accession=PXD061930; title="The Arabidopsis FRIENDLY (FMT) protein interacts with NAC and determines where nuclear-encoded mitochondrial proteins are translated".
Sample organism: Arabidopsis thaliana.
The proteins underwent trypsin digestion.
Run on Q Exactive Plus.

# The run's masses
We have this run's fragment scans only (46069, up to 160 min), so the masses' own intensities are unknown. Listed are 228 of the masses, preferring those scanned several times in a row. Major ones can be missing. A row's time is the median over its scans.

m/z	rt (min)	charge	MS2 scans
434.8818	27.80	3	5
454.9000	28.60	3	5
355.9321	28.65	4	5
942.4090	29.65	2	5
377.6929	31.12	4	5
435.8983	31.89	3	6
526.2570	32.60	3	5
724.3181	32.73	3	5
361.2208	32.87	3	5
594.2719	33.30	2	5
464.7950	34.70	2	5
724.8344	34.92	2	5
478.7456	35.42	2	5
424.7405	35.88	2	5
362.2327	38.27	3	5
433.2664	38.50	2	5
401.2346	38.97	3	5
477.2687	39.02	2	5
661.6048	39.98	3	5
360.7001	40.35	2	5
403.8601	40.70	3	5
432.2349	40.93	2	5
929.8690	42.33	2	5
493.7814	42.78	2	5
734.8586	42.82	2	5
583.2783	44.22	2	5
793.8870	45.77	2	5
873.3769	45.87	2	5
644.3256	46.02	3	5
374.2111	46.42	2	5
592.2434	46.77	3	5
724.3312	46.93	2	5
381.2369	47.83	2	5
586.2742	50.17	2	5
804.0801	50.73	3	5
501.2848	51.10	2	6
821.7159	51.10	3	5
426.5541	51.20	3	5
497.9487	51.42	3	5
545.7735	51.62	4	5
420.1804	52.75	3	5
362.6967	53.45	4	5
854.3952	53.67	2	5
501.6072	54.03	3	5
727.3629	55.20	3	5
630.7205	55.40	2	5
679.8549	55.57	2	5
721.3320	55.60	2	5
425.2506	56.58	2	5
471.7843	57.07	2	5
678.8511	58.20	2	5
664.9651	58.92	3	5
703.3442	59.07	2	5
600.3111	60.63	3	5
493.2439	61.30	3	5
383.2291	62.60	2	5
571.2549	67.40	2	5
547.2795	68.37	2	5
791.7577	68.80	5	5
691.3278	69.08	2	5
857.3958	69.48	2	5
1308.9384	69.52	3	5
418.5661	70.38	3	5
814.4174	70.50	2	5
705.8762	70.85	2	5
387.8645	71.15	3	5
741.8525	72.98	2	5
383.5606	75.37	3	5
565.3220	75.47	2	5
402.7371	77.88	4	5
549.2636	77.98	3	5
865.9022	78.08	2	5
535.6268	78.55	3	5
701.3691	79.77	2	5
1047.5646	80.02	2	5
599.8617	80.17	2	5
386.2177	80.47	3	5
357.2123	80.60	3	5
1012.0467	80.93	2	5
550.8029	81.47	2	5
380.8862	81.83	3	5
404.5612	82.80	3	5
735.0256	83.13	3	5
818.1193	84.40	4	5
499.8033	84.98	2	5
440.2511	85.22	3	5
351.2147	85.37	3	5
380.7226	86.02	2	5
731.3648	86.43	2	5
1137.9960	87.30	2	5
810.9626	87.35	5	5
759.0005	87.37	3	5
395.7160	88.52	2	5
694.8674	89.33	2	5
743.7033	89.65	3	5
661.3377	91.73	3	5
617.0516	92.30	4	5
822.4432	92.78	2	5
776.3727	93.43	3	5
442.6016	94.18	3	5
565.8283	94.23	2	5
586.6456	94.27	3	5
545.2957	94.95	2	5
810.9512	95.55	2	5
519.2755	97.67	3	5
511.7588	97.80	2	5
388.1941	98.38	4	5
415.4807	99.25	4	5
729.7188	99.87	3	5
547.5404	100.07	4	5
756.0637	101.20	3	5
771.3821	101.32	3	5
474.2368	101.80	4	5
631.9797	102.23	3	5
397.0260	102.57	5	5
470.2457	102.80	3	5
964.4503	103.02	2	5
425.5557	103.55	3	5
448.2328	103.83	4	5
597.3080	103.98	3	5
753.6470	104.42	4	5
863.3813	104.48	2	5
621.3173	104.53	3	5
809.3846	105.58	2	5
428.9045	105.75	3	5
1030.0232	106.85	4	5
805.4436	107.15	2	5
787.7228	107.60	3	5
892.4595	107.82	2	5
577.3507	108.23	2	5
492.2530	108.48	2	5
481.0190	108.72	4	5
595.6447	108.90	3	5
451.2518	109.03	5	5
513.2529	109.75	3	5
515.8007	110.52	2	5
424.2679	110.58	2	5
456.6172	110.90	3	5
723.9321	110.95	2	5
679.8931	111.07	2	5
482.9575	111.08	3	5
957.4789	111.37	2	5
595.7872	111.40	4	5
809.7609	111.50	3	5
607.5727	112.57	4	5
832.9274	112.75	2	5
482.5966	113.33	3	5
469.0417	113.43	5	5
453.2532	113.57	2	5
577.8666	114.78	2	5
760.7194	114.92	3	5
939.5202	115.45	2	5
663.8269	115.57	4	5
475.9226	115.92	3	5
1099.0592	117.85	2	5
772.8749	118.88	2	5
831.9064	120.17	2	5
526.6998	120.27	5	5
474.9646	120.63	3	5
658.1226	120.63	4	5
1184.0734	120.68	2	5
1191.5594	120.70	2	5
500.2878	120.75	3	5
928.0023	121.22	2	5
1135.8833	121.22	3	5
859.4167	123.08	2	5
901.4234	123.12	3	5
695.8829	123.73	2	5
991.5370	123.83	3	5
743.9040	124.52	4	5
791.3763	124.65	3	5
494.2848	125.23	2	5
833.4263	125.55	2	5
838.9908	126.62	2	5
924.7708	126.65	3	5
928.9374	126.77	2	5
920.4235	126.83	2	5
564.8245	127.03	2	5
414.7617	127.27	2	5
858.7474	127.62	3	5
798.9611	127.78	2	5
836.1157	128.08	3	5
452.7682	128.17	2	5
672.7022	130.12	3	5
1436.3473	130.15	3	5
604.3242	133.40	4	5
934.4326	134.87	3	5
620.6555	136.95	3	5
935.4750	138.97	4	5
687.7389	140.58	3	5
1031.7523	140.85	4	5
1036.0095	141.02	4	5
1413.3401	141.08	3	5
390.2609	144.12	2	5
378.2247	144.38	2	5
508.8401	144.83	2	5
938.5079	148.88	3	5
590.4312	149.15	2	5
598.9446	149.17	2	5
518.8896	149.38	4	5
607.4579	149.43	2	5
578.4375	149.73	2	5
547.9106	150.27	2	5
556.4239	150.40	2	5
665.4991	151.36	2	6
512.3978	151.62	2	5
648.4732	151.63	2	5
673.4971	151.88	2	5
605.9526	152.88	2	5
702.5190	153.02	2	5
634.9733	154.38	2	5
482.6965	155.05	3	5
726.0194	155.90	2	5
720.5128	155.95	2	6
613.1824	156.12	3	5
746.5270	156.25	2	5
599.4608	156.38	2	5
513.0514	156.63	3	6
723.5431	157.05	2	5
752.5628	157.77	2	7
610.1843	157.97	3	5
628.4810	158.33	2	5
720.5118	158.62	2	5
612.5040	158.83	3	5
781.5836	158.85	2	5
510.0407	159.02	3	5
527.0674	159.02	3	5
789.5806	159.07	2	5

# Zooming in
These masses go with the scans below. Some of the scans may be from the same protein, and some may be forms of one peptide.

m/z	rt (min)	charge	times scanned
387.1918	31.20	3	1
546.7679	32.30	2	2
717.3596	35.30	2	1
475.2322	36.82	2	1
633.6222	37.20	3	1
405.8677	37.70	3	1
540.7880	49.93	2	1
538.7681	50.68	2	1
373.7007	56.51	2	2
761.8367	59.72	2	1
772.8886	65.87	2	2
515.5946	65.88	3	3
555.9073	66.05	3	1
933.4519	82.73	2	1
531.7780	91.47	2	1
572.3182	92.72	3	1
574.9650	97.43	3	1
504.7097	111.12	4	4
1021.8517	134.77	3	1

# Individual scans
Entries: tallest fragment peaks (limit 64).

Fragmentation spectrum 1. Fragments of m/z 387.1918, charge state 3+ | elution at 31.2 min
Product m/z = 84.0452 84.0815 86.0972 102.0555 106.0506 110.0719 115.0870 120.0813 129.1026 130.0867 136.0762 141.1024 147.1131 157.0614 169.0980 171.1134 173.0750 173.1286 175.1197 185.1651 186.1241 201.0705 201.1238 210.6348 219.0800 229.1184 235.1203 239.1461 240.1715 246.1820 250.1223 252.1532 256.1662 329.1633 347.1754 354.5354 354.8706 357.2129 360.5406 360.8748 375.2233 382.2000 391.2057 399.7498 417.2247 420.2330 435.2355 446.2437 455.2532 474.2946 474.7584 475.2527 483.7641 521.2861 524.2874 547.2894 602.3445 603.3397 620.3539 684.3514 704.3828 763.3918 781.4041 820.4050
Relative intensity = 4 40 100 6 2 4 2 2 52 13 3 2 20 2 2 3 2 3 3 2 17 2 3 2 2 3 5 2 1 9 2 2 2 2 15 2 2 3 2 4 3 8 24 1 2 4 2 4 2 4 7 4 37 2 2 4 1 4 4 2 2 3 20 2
Ions assigned: none
Call: no peptide assigned

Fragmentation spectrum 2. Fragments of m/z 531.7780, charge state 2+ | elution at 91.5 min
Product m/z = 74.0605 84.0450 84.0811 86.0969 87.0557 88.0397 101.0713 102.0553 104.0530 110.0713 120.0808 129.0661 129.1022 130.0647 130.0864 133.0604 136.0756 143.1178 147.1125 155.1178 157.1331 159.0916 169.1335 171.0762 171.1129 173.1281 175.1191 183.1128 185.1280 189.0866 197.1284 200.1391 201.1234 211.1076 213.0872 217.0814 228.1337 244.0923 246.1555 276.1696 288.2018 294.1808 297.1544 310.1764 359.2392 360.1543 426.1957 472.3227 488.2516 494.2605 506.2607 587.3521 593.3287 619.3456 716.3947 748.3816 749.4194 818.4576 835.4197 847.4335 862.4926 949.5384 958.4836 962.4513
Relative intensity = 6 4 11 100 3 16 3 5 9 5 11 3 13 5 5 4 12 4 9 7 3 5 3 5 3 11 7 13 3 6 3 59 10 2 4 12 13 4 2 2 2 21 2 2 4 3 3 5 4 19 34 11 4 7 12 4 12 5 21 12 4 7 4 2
Ions assigned: y1 at 147.11, y2 at 294.18, y4 at 506.26, y5 at 619.35, y5 2+ at 310.18, y6 at 748.38, y7 at 835.42, b2 at 228.13, y1-H2O at 129.10, y1-NH3 at 130.09, y2-H2O at 276.17, y4-H2O at 488.25, b2-NH3 at 211.11, b3-H2O at 297.15, b4-H2O at 426.20, a1 at 87.06, a2 at 200.14, internal-SE-CO at 189.09, internal-PD at 213.09, internal-SE at 217.08, internal-PDF at 360.15, immonium E-H2O at 84.05, immonium K-NH3 at 84.08, immonium L/I at 86.10, immonium D at 88.04, immonium E at 102.06, immonium F at 120.08
Call: NLSEIPDFK
Probability correct: 0.99
Protein: 26S proteasome non-ATPase regulatory subunit 12 homolog A (RPN5A, Q9FIB6)
Probable second peptide in the scan: ISLGVVPSYK, 2+, precursor 531.81. Ions: b2 at 201.12, y4 at 494.26, y5 at 593.33, y7 at 749.42, y9 at 949.54

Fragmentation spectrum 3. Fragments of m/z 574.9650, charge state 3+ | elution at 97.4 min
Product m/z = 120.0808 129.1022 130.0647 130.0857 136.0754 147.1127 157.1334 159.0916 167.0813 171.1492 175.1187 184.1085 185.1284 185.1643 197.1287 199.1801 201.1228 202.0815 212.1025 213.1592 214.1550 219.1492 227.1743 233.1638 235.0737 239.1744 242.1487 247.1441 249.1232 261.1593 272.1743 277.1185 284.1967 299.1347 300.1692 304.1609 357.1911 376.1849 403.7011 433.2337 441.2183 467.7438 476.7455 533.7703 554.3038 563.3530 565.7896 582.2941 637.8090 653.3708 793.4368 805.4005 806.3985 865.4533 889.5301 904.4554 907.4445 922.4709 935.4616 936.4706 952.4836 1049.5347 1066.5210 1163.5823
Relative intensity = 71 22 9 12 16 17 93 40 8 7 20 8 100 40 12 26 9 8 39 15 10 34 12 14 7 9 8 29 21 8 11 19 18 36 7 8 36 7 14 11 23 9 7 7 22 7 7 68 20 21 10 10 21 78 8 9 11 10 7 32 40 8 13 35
Ions assigned: y1 at 175.12, y2 at 304.16, y3 at 441.22, y4 at 554.30, y5 at 653.37, y7 at 865.45, y7 2+ at 433.23, y8 at 952.48, y8 2+ at 476.75, y9 at 1066.52, y9 2+ at 533.77, y10 at 1163.58, y10 2+ at 582.29, b2 at 185.13, b3 at 284.20, y6-NH3 2+ at 376.18, y8-NH3 at 935.46, y8-H2O 2+ at 467.74, y11-H2O 2+ at 637.81, a2 at 157.13, internal-PN-CO at 184.11, internal-LV-CO at 185.16, internal-NS at 202.08, internal-PN at 212.10, internal-LV at 213.16, internal-VF-CO at 219.15, internal-VF at 247.14, internal-FE-CO at 249.12, internal-FE at 277.12, internal-PNS at 299.13, immonium F at 120.08
Call: ALVFEPNSPDVLHER
Probability correct: 0.99
Protein: Suppressor of RPS4-RLD 1 (SRFR1, F4JS25)

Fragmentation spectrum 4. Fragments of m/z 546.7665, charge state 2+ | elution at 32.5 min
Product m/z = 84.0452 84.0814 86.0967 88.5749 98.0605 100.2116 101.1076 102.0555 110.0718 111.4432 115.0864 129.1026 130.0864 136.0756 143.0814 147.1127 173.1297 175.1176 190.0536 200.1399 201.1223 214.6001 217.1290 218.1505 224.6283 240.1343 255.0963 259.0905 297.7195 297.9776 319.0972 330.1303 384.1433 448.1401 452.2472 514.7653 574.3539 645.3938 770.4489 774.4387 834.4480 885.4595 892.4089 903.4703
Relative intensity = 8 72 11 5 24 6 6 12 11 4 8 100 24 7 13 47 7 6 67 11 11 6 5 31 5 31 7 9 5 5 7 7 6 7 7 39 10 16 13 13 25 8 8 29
Ions assigned: y1 at 147.11, y2 at 218.15, y5 at 574.35, y6 at 645.39, y7 at 774.44, y8 at 903.47, y8 2+ at 452.25, b1 at 190.05, b2 at 319.10, b3 at 448.14, y1-H2O at 129.10, y1-NH3 at 130.09, y2-H2O at 200.14, y2-NH3 at 201.12, y8-H2O at 885.46, b2-CH4SO at 255.10, b3-CH4SO at 384.14, precursor-CH4SO 2+ at 514.77, internal-EEA at 330.13, immonium E-H2O at 84.05, immonium K-NH3 at 84.08, immonium K at 101.11, immonium E at 102.06
Call: [Acetyl]-M[Oxidation]EEAKVEAK
Probability correct: 0.99
Protein: Guanosine deaminase (GSDA, Q94BU8)

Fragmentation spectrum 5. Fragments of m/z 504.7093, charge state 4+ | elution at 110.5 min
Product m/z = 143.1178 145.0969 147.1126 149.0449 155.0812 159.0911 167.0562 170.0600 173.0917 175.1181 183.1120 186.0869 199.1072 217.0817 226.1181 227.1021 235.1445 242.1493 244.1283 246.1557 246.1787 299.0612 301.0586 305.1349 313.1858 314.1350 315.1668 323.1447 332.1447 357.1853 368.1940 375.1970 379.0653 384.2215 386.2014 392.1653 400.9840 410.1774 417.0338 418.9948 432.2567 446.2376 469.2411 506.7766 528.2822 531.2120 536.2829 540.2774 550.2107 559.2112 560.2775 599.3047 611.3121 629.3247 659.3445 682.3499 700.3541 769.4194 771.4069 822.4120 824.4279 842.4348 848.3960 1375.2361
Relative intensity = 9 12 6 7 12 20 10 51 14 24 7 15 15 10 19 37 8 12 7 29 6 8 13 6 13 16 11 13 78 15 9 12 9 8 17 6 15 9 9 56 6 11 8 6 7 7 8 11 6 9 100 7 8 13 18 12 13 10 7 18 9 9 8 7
Ions assigned: none
Call: unidentified

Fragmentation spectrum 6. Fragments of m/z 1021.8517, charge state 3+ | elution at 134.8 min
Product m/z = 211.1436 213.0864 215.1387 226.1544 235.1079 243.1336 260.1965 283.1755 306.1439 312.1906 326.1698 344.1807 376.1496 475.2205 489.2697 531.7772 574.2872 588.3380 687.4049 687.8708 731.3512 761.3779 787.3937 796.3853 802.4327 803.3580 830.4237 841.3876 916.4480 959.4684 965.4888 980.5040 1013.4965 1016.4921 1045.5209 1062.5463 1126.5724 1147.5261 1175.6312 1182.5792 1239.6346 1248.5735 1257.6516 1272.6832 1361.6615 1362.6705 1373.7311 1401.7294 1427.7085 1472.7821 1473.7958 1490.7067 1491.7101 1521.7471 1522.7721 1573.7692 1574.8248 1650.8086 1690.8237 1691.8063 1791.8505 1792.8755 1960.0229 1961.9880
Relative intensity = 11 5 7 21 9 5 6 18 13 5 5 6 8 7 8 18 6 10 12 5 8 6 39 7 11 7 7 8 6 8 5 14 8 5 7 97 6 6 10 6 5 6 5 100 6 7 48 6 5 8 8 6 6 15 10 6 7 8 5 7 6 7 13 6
Ions assigned: y2 at 260.20, y4 at 489.27, y5 at 588.34, y6 at 687.40, y7 at 802.43, y8 at 965.49, y9 at 1062.55, y9 2+ at 531.78, y10 at 1175.63, y11 at 1272.68, y12 at 1373.73, y13 at 1472.78, b3 at 283.18, b7 at 731.35, b8 at 830.42, b9 at 959.47, b10 at 1016.49, b11 at 1147.53, b12 at 1248.57, b13 at 1361.66, b14 at 1490.71, b15 2+ at 796.39, b16 at 1690.82, b17 at 1791.85, y9-NH3 at 1045.52, internal-PI at 211.14, internal-TL at 215.14, internal-PK at 226.15, internal-LE at 243.13, internal-TPI at 312.19, internal-TLE-H2O at 326.17, internal-TLE at 344.18, internal-PYD at 376.15, internal-MTLE at 475.22, internal-PYDVV at 574.29, b13 13C at 1362.67, y13 13C at 1473.80, b14 13C at 1491.71
Call: GPKPGFM[Oxidation]VEGMTLETVTPIPYDVVNDLK
Probability correct: 0.99
Protein: Large ribosomal subunit protein eL21z/eL21y (RPL21A, Q43291) (or a close relative)

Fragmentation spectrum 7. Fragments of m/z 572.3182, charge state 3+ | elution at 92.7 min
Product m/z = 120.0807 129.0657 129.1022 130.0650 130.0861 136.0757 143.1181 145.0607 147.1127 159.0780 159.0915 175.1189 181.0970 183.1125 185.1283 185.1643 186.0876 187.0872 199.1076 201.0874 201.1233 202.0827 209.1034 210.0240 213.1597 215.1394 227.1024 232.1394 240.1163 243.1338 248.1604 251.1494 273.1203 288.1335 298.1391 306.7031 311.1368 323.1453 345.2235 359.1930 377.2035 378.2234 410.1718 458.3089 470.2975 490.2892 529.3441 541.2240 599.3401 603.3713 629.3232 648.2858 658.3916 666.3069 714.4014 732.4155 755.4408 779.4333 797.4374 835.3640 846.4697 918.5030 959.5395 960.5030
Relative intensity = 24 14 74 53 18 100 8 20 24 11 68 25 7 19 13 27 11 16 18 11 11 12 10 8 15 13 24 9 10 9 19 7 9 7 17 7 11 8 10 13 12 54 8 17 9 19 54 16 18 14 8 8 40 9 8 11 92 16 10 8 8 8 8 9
Ions assigned: y1 at 175.12, y2 at 232.14, y3 at 345.22, y4 at 458.31, y5 at 529.34, y6 at 658.39, y7 at 755.44, y7 2+ at 378.22, y8 at 918.50, b2 at 213.16, b4 at 470.30, b5 at 599.34, b7 at 797.44, b8 at 960.50, b11 2+ at 629.32, b7-H2O at 779.43, a2 at 185.16, internal-PT-H2O at 181.10, internal-AL at 185.13, internal-PT at 199.11, internal-EA at 201.09, internal-EP at 227.10, internal-PEA at 298.14, immonium Y at 136.08
Call: VLKEEPTYPEALIGR
Probability correct: 0.99
Protein: Suppressor of RPS4-RLD 1 (SRFR1, F4JS25)

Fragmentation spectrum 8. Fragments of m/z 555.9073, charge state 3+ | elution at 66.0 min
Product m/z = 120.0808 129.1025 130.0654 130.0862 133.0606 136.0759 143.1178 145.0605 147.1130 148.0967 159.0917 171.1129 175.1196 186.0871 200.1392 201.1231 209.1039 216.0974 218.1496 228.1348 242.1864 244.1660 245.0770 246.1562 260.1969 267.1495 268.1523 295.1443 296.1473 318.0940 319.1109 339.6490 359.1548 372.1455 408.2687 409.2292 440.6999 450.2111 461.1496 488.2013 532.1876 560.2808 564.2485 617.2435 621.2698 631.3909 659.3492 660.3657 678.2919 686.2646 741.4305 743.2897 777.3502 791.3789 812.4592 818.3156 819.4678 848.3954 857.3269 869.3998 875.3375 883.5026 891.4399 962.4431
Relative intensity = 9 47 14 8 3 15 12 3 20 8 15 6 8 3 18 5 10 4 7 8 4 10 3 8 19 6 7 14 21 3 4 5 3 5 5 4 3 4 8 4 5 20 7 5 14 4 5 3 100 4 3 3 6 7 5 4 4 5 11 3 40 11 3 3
Ions assigned: none
Call: unknown

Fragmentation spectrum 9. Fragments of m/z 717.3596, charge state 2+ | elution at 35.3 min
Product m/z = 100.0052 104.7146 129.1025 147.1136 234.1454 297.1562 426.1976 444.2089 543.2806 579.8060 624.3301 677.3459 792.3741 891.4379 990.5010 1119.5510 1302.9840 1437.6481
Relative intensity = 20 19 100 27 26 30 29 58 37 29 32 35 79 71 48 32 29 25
Ions assigned: y1 at 147.11, y2 at 234.15, y7 at 677.35, y8 at 792.37, y9 at 891.44, y10 at 990.50, y11 at 1119.55, y12 2+ at 624.33, b4 at 444.21, b5 at 543.28, y1-H2O at 129.10, b3-H2O at 297.16, b4-H2O at 426.20
Call: ADKEVVDGGTVESK
Probability correct: 0.99
Protein: Mitogen-activated protein kinase kinase kinase 9 (MEKK2, O81472)

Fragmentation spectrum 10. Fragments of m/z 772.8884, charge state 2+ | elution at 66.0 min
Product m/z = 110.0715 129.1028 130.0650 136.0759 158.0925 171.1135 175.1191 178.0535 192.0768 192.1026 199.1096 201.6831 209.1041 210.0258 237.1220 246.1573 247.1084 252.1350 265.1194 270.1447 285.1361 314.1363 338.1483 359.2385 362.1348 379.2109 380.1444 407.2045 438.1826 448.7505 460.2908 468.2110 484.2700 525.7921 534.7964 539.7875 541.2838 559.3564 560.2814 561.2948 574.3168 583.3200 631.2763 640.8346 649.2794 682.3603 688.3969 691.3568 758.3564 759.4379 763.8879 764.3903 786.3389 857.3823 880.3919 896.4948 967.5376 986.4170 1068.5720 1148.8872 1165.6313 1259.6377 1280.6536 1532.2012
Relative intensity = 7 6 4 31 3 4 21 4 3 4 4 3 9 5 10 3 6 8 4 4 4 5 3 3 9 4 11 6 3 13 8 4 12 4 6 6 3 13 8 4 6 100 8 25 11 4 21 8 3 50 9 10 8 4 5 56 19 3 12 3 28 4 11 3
Ions assigned: y1 at 175.12, y3 at 359.24, y4 at 460.29, y5 at 559.36, y6 at 688.40, y7 at 759.44, y8 at 896.49, y8 2+ at 448.75, y9 at 967.54, y9 2+ at 484.27, y10 at 1068.57, y10 2+ at 534.80, y11 at 1165.63, y11 2+ at 583.32, y12 at 1280.65, y12 2+ at 640.83, y13 2+ at 691.36, b2 at 265.12, b3 at 380.14, b6 at 649.28, b7 at 786.34, b8 at 857.38, b9 at 986.42, y1-NH3 at 158.09, y10-H2O 2+ at 525.79, y11-H2O 2+ at 574.32, y13-H2O 2+ at 682.36, b2-H2O at 247.11, b3-H2O at 362.13, b6-H2O at 631.28, a2 at 237.12, precursor-H2O 2+ at 763.89, internal-PT-CO at 171.11, internal-PT at 199.11, internal-AH at 209.10, internal-PTA-H2O at 252.14, internal-PTA at 270.14, internal-TDP at 314.14, internal-HAE at 338.15, internal-PTAH at 407.20, immonium H at 110.07, immonium Y at 136.08, precursor-H2O 2+ 13C at 764.39
Call: YTDPTAHAEVTAIR
Probability correct: 0.99
Protein: Guanosine deaminase (GSDA, Q94BU8)

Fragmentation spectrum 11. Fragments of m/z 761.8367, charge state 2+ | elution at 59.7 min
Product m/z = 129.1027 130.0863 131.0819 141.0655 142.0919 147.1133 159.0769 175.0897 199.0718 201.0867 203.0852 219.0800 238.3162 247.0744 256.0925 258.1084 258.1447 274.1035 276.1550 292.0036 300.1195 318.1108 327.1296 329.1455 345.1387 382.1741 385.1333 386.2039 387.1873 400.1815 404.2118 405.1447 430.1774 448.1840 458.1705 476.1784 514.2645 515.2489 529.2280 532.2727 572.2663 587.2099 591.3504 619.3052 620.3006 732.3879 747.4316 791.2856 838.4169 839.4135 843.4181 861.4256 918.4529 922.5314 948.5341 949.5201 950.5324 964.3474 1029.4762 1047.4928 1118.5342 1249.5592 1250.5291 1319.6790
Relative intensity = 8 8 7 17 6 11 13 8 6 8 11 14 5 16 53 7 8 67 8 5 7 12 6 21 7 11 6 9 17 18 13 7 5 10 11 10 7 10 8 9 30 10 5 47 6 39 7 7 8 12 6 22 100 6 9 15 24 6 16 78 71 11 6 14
Ions assigned: y1 at 147.11, y2 at 276.16, y3 at 404.21, y4 at 532.27, y5 at 619.31, y6 at 732.39, y7 at 861.43, y8 at 918.45, y9 at 1047.49, y10 at 1118.53, y11 at 1249.56, b2 at 159.08, b3 at 274.10, b4 at 405.14, b5 at 476.18, b8 at 791.29, y1-H2O at 129.10, y1-NH3 at 130.09, y2-H2O at 258.14, y3-H2O at 386.20, y3-NH3 at 387.19, y4-H2O at 514.26, y4-NH3 at 515.25, y7-H2O at 843.42, y9-H2O at 1029.48, b2-H2O at 141.07, b3-H2O at 256.09, b5-H2O at 458.17, b6-H2O at 587.21, a2 at 131.08, a5 at 448.18, internal-MA-CO at 175.09, internal-AE at 201.09, internal-MA at 203.09, internal-DM-CO at 219.08, internal-DM at 247.07, internal-QE at 258.11, internal-DMA at 318.11
Call: GTDMAEGELSQQEK
Probability correct: 0.99
Protein: E3 ubiquitin-protein ligase RGLG4 (RGLG4, Q9SAL0)

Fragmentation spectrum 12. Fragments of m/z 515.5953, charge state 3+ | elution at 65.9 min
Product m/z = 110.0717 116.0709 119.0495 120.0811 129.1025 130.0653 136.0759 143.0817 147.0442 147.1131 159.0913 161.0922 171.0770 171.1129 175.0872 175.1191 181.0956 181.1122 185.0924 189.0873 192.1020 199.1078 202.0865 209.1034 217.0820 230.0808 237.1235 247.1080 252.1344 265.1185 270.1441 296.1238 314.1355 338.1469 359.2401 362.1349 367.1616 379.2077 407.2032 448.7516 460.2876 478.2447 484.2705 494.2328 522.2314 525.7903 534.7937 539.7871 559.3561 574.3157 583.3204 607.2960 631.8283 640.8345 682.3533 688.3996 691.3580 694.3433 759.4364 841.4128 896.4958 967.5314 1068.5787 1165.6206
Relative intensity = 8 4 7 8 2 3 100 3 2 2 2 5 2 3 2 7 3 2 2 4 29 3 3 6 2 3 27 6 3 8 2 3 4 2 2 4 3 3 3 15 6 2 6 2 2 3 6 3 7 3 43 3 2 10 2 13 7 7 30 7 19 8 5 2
The same neutral mass as scan 10, at another charge and at about the same time. Shared peaks include scan 10's y8 2+, y9, y9 2+, y10, y10 2+, y11 2+, y12 2+ and y13 2+.
Ions assigned: y1 at 175.12, y3 at 359.24, y4 at 460.29, y5 at 559.36, y6 at 688.40, y7 at 759.44, y8 at 896.50, y8 2+ at 448.75, y9 at 967.53, y9 2+ at 484.27, y10 at 1068.58, y10 2+ at 534.79, y11 2+ at 583.32, y12 2+ at 640.83, y13 2+ at 691.36, b2 at 265.12, y10-H2O 2+ at 525.79, y11-H2O 2+ at 574.32, y12-H2O 2+ at 631.83, y13-H2O 2+ at 682.35, b2-H2O at 247.11, b3-H2O at 362.13, a2 at 237.12, internal-PT-CO at 171.11, internal-PT-H2O at 181.10, internal-TD-CO at 189.09, internal-PT at 199.11, internal-AH at 209.10, internal-TD at 217.08, internal-PTA-H2O at 252.13, internal-PTA at 270.14, internal-TDP-H2O at 296.12, internal-TDP at 314.14, internal-HAE at 338.15, internal-PTAH at 407.20, internal-PTAHA at 478.24, immonium H at 110.07, immonium Y at 136.08
Call: YTDPTAHAEVTAIR
Probability correct: 0.99
Protein: Guanosine deaminase (GSDA, Q94BU8)

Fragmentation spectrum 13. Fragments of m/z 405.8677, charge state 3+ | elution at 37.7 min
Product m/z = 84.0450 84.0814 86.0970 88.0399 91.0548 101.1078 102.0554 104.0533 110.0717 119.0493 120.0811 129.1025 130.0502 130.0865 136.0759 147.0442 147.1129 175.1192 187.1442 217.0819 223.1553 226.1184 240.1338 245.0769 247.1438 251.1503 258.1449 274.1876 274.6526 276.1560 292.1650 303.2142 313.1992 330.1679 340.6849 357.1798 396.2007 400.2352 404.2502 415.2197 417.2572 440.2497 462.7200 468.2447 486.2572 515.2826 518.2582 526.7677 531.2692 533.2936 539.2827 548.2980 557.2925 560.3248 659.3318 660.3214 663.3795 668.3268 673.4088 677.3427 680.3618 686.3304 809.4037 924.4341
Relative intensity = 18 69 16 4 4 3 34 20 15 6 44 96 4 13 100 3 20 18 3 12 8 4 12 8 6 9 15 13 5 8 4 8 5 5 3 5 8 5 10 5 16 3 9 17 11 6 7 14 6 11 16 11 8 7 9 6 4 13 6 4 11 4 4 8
Ions assigned: y1 at 147.11, y2 at 276.16, y3 at 404.25, y4 at 533.29, y5 at 680.36, y5 2+ at 340.68, y6 at 809.40, y7 at 924.43, y7 2+ at 462.72, y8 2+ at 526.77, b2 at 292.17, y1-H2O at 129.10, y1-NH3 at 130.09, y2-H2O at 258.14, y4-H2O at 515.28, y6-H2O 2+ at 396.20, y8-NH3 2+ at 518.26, immonium E-H2O at 84.05, immonium K-NH3 at 84.08, immonium D at 88.04, immonium K at 101.11, immonium E at 102.06, immonium F at 120.08, immonium Y at 136.08
Call: YKDEFEKEK
Probability correct: 0.99
Protein: 26S proteasome non-ATPase regulatory subunit 12 homolog A (RPN5A, Q9FIB6)

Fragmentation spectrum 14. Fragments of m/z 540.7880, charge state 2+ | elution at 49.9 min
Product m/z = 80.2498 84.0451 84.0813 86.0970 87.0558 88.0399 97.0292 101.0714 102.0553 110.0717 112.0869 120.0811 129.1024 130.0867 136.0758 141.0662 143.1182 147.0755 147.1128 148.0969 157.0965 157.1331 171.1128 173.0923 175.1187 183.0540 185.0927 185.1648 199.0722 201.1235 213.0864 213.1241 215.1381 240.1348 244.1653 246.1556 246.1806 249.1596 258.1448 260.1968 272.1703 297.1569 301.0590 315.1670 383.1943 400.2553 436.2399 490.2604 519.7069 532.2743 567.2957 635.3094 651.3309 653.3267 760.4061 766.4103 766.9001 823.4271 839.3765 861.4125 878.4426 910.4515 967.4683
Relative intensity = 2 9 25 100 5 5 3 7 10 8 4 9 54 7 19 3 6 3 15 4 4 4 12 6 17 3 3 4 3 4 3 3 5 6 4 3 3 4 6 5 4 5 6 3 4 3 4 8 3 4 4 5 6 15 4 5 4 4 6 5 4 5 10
Ions assigned: y1 at 147.11, y4 at 490.26, y5 at 653.33, y6 at 766.41, y7 at 823.43, y8 at 910.45, b2 at 171.11, b3 at 258.14, b4 at 315.17, y1-H2O at 129.10, y1-NH3 at 130.09, y5-H2O at 635.31, b3-H2O at 240.13, b4-H2O at 297.16, a2 at 143.12, precursor-NH3 2+ at 532.27, immonium Q-NH3 at 84.05, immonium K-NH3 at 84.08, immonium L/I at 86.10, immonium N at 87.06, immonium Q at 101.07, immonium Y at 136.08
Call: LGSGLYTNQK
Probability correct: 0.99
Protein: Mediator of RNA polymerase II transcription subunit 13 (MED13, F4I096)

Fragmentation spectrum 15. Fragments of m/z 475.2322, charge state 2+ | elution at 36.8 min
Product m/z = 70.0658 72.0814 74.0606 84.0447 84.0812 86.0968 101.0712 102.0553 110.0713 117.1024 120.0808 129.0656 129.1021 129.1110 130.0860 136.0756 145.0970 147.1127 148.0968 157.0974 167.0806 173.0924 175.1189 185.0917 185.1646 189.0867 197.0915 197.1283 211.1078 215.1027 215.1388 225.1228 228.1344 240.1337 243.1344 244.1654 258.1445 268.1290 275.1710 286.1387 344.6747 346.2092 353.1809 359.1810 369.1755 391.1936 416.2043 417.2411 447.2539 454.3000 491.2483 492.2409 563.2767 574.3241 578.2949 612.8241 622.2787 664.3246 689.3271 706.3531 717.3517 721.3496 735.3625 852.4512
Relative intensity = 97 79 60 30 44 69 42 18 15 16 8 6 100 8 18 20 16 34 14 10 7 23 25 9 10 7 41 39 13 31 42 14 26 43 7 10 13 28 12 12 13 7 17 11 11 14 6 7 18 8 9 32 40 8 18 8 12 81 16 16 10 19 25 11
Ions assigned: y1 at 175.12, y3 at 391.19, y4 at 492.24, y5 at 563.28, y6 at 664.32, y7 at 735.36, b2 at 215.10, b3 at 286.14, y7-H2O at 717.35, y7-H2O 2+ at 359.18, b2-H2O at 197.09, b3-H2O at 268.13, b4-H2O at 369.18, a3 at 258.14, immonium T at 74.06, immonium E-H2O at 84.04, immonium E at 102.06
Call: [Acetyl]-ATATATSER
Probability correct: 0.99
Protein: Suppressor of RPS4-RLD 1 (SRFR1, F4JS25)

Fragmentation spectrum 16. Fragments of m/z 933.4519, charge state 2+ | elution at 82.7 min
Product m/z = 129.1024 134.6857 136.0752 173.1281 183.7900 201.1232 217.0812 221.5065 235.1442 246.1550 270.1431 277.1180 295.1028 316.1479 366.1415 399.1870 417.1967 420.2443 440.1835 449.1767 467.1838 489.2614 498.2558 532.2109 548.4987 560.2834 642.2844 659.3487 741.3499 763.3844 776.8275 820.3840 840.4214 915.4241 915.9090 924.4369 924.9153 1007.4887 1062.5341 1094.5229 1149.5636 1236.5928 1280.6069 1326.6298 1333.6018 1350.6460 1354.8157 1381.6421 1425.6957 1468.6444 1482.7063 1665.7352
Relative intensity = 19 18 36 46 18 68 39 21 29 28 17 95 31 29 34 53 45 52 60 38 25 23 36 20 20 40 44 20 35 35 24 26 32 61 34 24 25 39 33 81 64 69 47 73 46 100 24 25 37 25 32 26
Ions assigned: y4 at 420.24, y7 at 763.38, y10 at 1062.53, y11 at 1149.56, y12 at 1236.59, y13 at 1350.65, b2 at 201.12, b4 at 417.20, y1-H2O at 129.10, y13-NH3 at 1333.60, b3-H2O at 270.14, b4-H2O at 399.19, b5-H2O at 498.26, a2 at 173.13, precursor-H2O 2+ at 924.44, internal-SEV at 316.15
Call: SLSEVNSSEGIDEVATTK
Probability correct: 0.90
Protein: hypothetical protein (At1g56420, A0A654EUS2)

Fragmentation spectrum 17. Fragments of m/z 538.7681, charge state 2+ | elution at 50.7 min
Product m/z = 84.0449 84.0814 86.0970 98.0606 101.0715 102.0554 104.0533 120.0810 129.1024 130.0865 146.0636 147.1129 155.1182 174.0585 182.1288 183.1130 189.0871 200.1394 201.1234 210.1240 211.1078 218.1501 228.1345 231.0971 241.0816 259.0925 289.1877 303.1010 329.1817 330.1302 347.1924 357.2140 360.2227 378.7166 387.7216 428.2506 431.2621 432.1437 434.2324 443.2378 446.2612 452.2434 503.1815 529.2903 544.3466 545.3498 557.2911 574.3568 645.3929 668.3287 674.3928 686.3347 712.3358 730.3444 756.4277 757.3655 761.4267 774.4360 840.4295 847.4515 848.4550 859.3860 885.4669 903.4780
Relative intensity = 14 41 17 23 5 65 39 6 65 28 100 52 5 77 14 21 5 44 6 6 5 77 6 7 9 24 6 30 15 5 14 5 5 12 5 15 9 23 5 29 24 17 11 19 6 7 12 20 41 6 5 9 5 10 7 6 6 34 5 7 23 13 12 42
Compared with scan 4, the neutral mass is about 16.00 Da lighter. The peaks in common include scan 4's y1, y2, y5, y6, y7, y8 and y8 2+. Moved by the same mass: scan 4's b1 to 174.06, b2 to 303.10, b3 to 432.14.
Ions assigned: y1 at 147.11, y2 at 218.15, y3 at 347.19, y4 at 446.26, y5 at 574.36, y6 at 645.39, y7 at 774.44, y7 2+ at 387.72, y8 at 903.48, y8 2+ at 452.24, b1 at 174.06, b2 at 303.10, b3 at 432.14, b4 at 503.18, b6 at 730.34, b7 at 859.39, y1-H2O at 129.10, y1-NH3 at 130.09, y2-H2O at 200.14, y2-NH3 at 201.12, y3-H2O at 329.18, y4-H2O at 428.25, y7-H2O at 756.43, y7-H2O 2+ at 378.72, y8-H2O at 885.47, y8-H2O 2+ at 443.24, b6-H2O at 712.34, a1 at 146.06, internal-EE-CO at 231.10, internal-EE-H2O at 241.08, internal-EE at 259.09, internal-EEA at 330.13, internal-KVE at 357.21, immonium E-H2O at 84.04, immonium K-NH3 at 84.08, immonium E at 102.06, immonium M at 104.05
Call: [Acetyl]-MEEAKVEAK
Probability correct: 0.99
Protein: Guanosine deaminase (GSDA, Q94BU8)
Probable second peptide in the scan: QVSSELAAAAK, 2+, precursor 537.80. Ions: b2 at 228.13, y3 at 289.19, y4 at 360.22, y5 at 431.26, y6 at 544.35, y9 at 847.45

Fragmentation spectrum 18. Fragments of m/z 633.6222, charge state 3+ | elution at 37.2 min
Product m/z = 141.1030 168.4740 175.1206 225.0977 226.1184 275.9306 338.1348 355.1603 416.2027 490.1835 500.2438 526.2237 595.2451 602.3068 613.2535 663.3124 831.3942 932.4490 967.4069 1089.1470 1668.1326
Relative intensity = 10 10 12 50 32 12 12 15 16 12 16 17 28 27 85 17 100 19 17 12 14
Ions assigned: y4 at 500.24, y5 at 663.31, y7 at 831.39, y7 2+ at 416.20, y8 at 932.45, b2 at 225.10, b5 at 526.22, b6 at 613.25, b9 at 967.41, b6-H2O at 595.25, internal-PQ at 226.12, internal-PQE at 355.16
Call: SHATESPQETPAYHSEK
Probability correct: 0.90
Protein: Suppressor of RPS4-RLD 1 (SRFR1, F4JS25)

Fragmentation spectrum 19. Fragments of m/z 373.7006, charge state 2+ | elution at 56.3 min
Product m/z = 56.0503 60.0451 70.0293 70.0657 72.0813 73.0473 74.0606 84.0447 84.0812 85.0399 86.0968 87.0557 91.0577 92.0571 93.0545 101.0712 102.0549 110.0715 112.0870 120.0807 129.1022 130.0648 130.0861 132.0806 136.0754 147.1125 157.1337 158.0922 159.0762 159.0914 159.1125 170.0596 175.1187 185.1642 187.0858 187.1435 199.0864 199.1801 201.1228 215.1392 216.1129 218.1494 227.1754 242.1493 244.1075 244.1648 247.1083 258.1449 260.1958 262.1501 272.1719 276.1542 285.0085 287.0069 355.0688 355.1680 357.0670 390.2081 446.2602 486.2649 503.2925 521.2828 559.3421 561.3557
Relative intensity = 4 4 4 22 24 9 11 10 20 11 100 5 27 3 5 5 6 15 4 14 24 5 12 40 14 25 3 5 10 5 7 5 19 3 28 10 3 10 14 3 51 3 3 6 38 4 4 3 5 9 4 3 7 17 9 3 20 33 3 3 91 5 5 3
Ions assigned: y1 at 175.12, y4 at 390.21, y5 at 503.29, b2 at 244.11, y1-NH3 at 158.09, y5-NH3 at 486.26, a2 at 216.11, internal-LGS at 258.14, immonium S at 60.05, immonium L/I at 86.10, immonium R-NH3 at 112.09, immonium W at 159.09
Call: GWLGSAR
Probability correct: 0.85
Protein: Pentatricopeptide repeat-containing protein At5g18950 (At5g18950, Q8GYM2)

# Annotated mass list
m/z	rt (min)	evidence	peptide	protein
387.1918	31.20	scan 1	unlabelled	-
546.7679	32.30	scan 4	[Acetyl]-M[Oxidation]EEAKVEAK	GSDA
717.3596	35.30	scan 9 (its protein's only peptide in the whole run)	ADKEVVDGGTVESK	MEKK2 (rests on one peptide)
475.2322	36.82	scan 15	[Acetyl]-ATATATSER	SRFR1
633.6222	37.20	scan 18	SHATESPQETPAYHSEK	SRFR1
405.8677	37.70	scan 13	YKDEFEKEK	RPN5A
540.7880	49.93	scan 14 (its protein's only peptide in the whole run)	LGSGLYTNQK	MED13 (rests on one peptide)
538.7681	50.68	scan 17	[Acetyl]-MEEAKVEAK	GSDA
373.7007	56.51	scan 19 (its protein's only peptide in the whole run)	GWLGSAR	At5g18950 (rests on one peptide)
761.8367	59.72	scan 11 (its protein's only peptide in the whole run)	GTDMAEGELSQQEK	RGLG4 (rests on one peptide)
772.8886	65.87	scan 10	YTDPTAHAEVTAIR	GSDA
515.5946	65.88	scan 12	YTDPTAHAEVTAIR	GSDA
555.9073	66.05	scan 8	unlabelled	-
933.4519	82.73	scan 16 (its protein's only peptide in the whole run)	SLSEVNSSEGIDEVATTK	hypothetical protein (A0A654EUS2) (rests on one peptide)
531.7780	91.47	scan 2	NLSEIPDFK	RPN5A
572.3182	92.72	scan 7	VLKEEPTYPEALIGR	SRFR1
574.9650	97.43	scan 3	ALVFEPNSPDVLHER	SRFR1
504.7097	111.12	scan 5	unlabelled	-
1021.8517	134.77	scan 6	GPKPGFM[Oxidation]VEGMTLETVTPIPYDVVNDLK	RPL21A (or a close relative)

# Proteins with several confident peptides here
- Scans 2 and 13: 2 peptides of 26S proteasome non-ATPase regulatory subunit 12 homolog A (RPN5A, Q9FIB6). These scans cover residues 285-293 and 314-322 of its 442 residues.
- Scans 3, 7, 15 and 18: 4 peptides of Suppressor of RPS4-RLD 1 (SRFR1, F4JS25). These scans cover residues 2-10, 133-149, 323-337 and 391-405 of its 1052 residues.
- Scans 4, 10, 12 and 17: 2 peptides of Guanosine deaminase (GSDA, Q94BU8). These scans cover residues 1-9 and 74-87 of its 185 residues.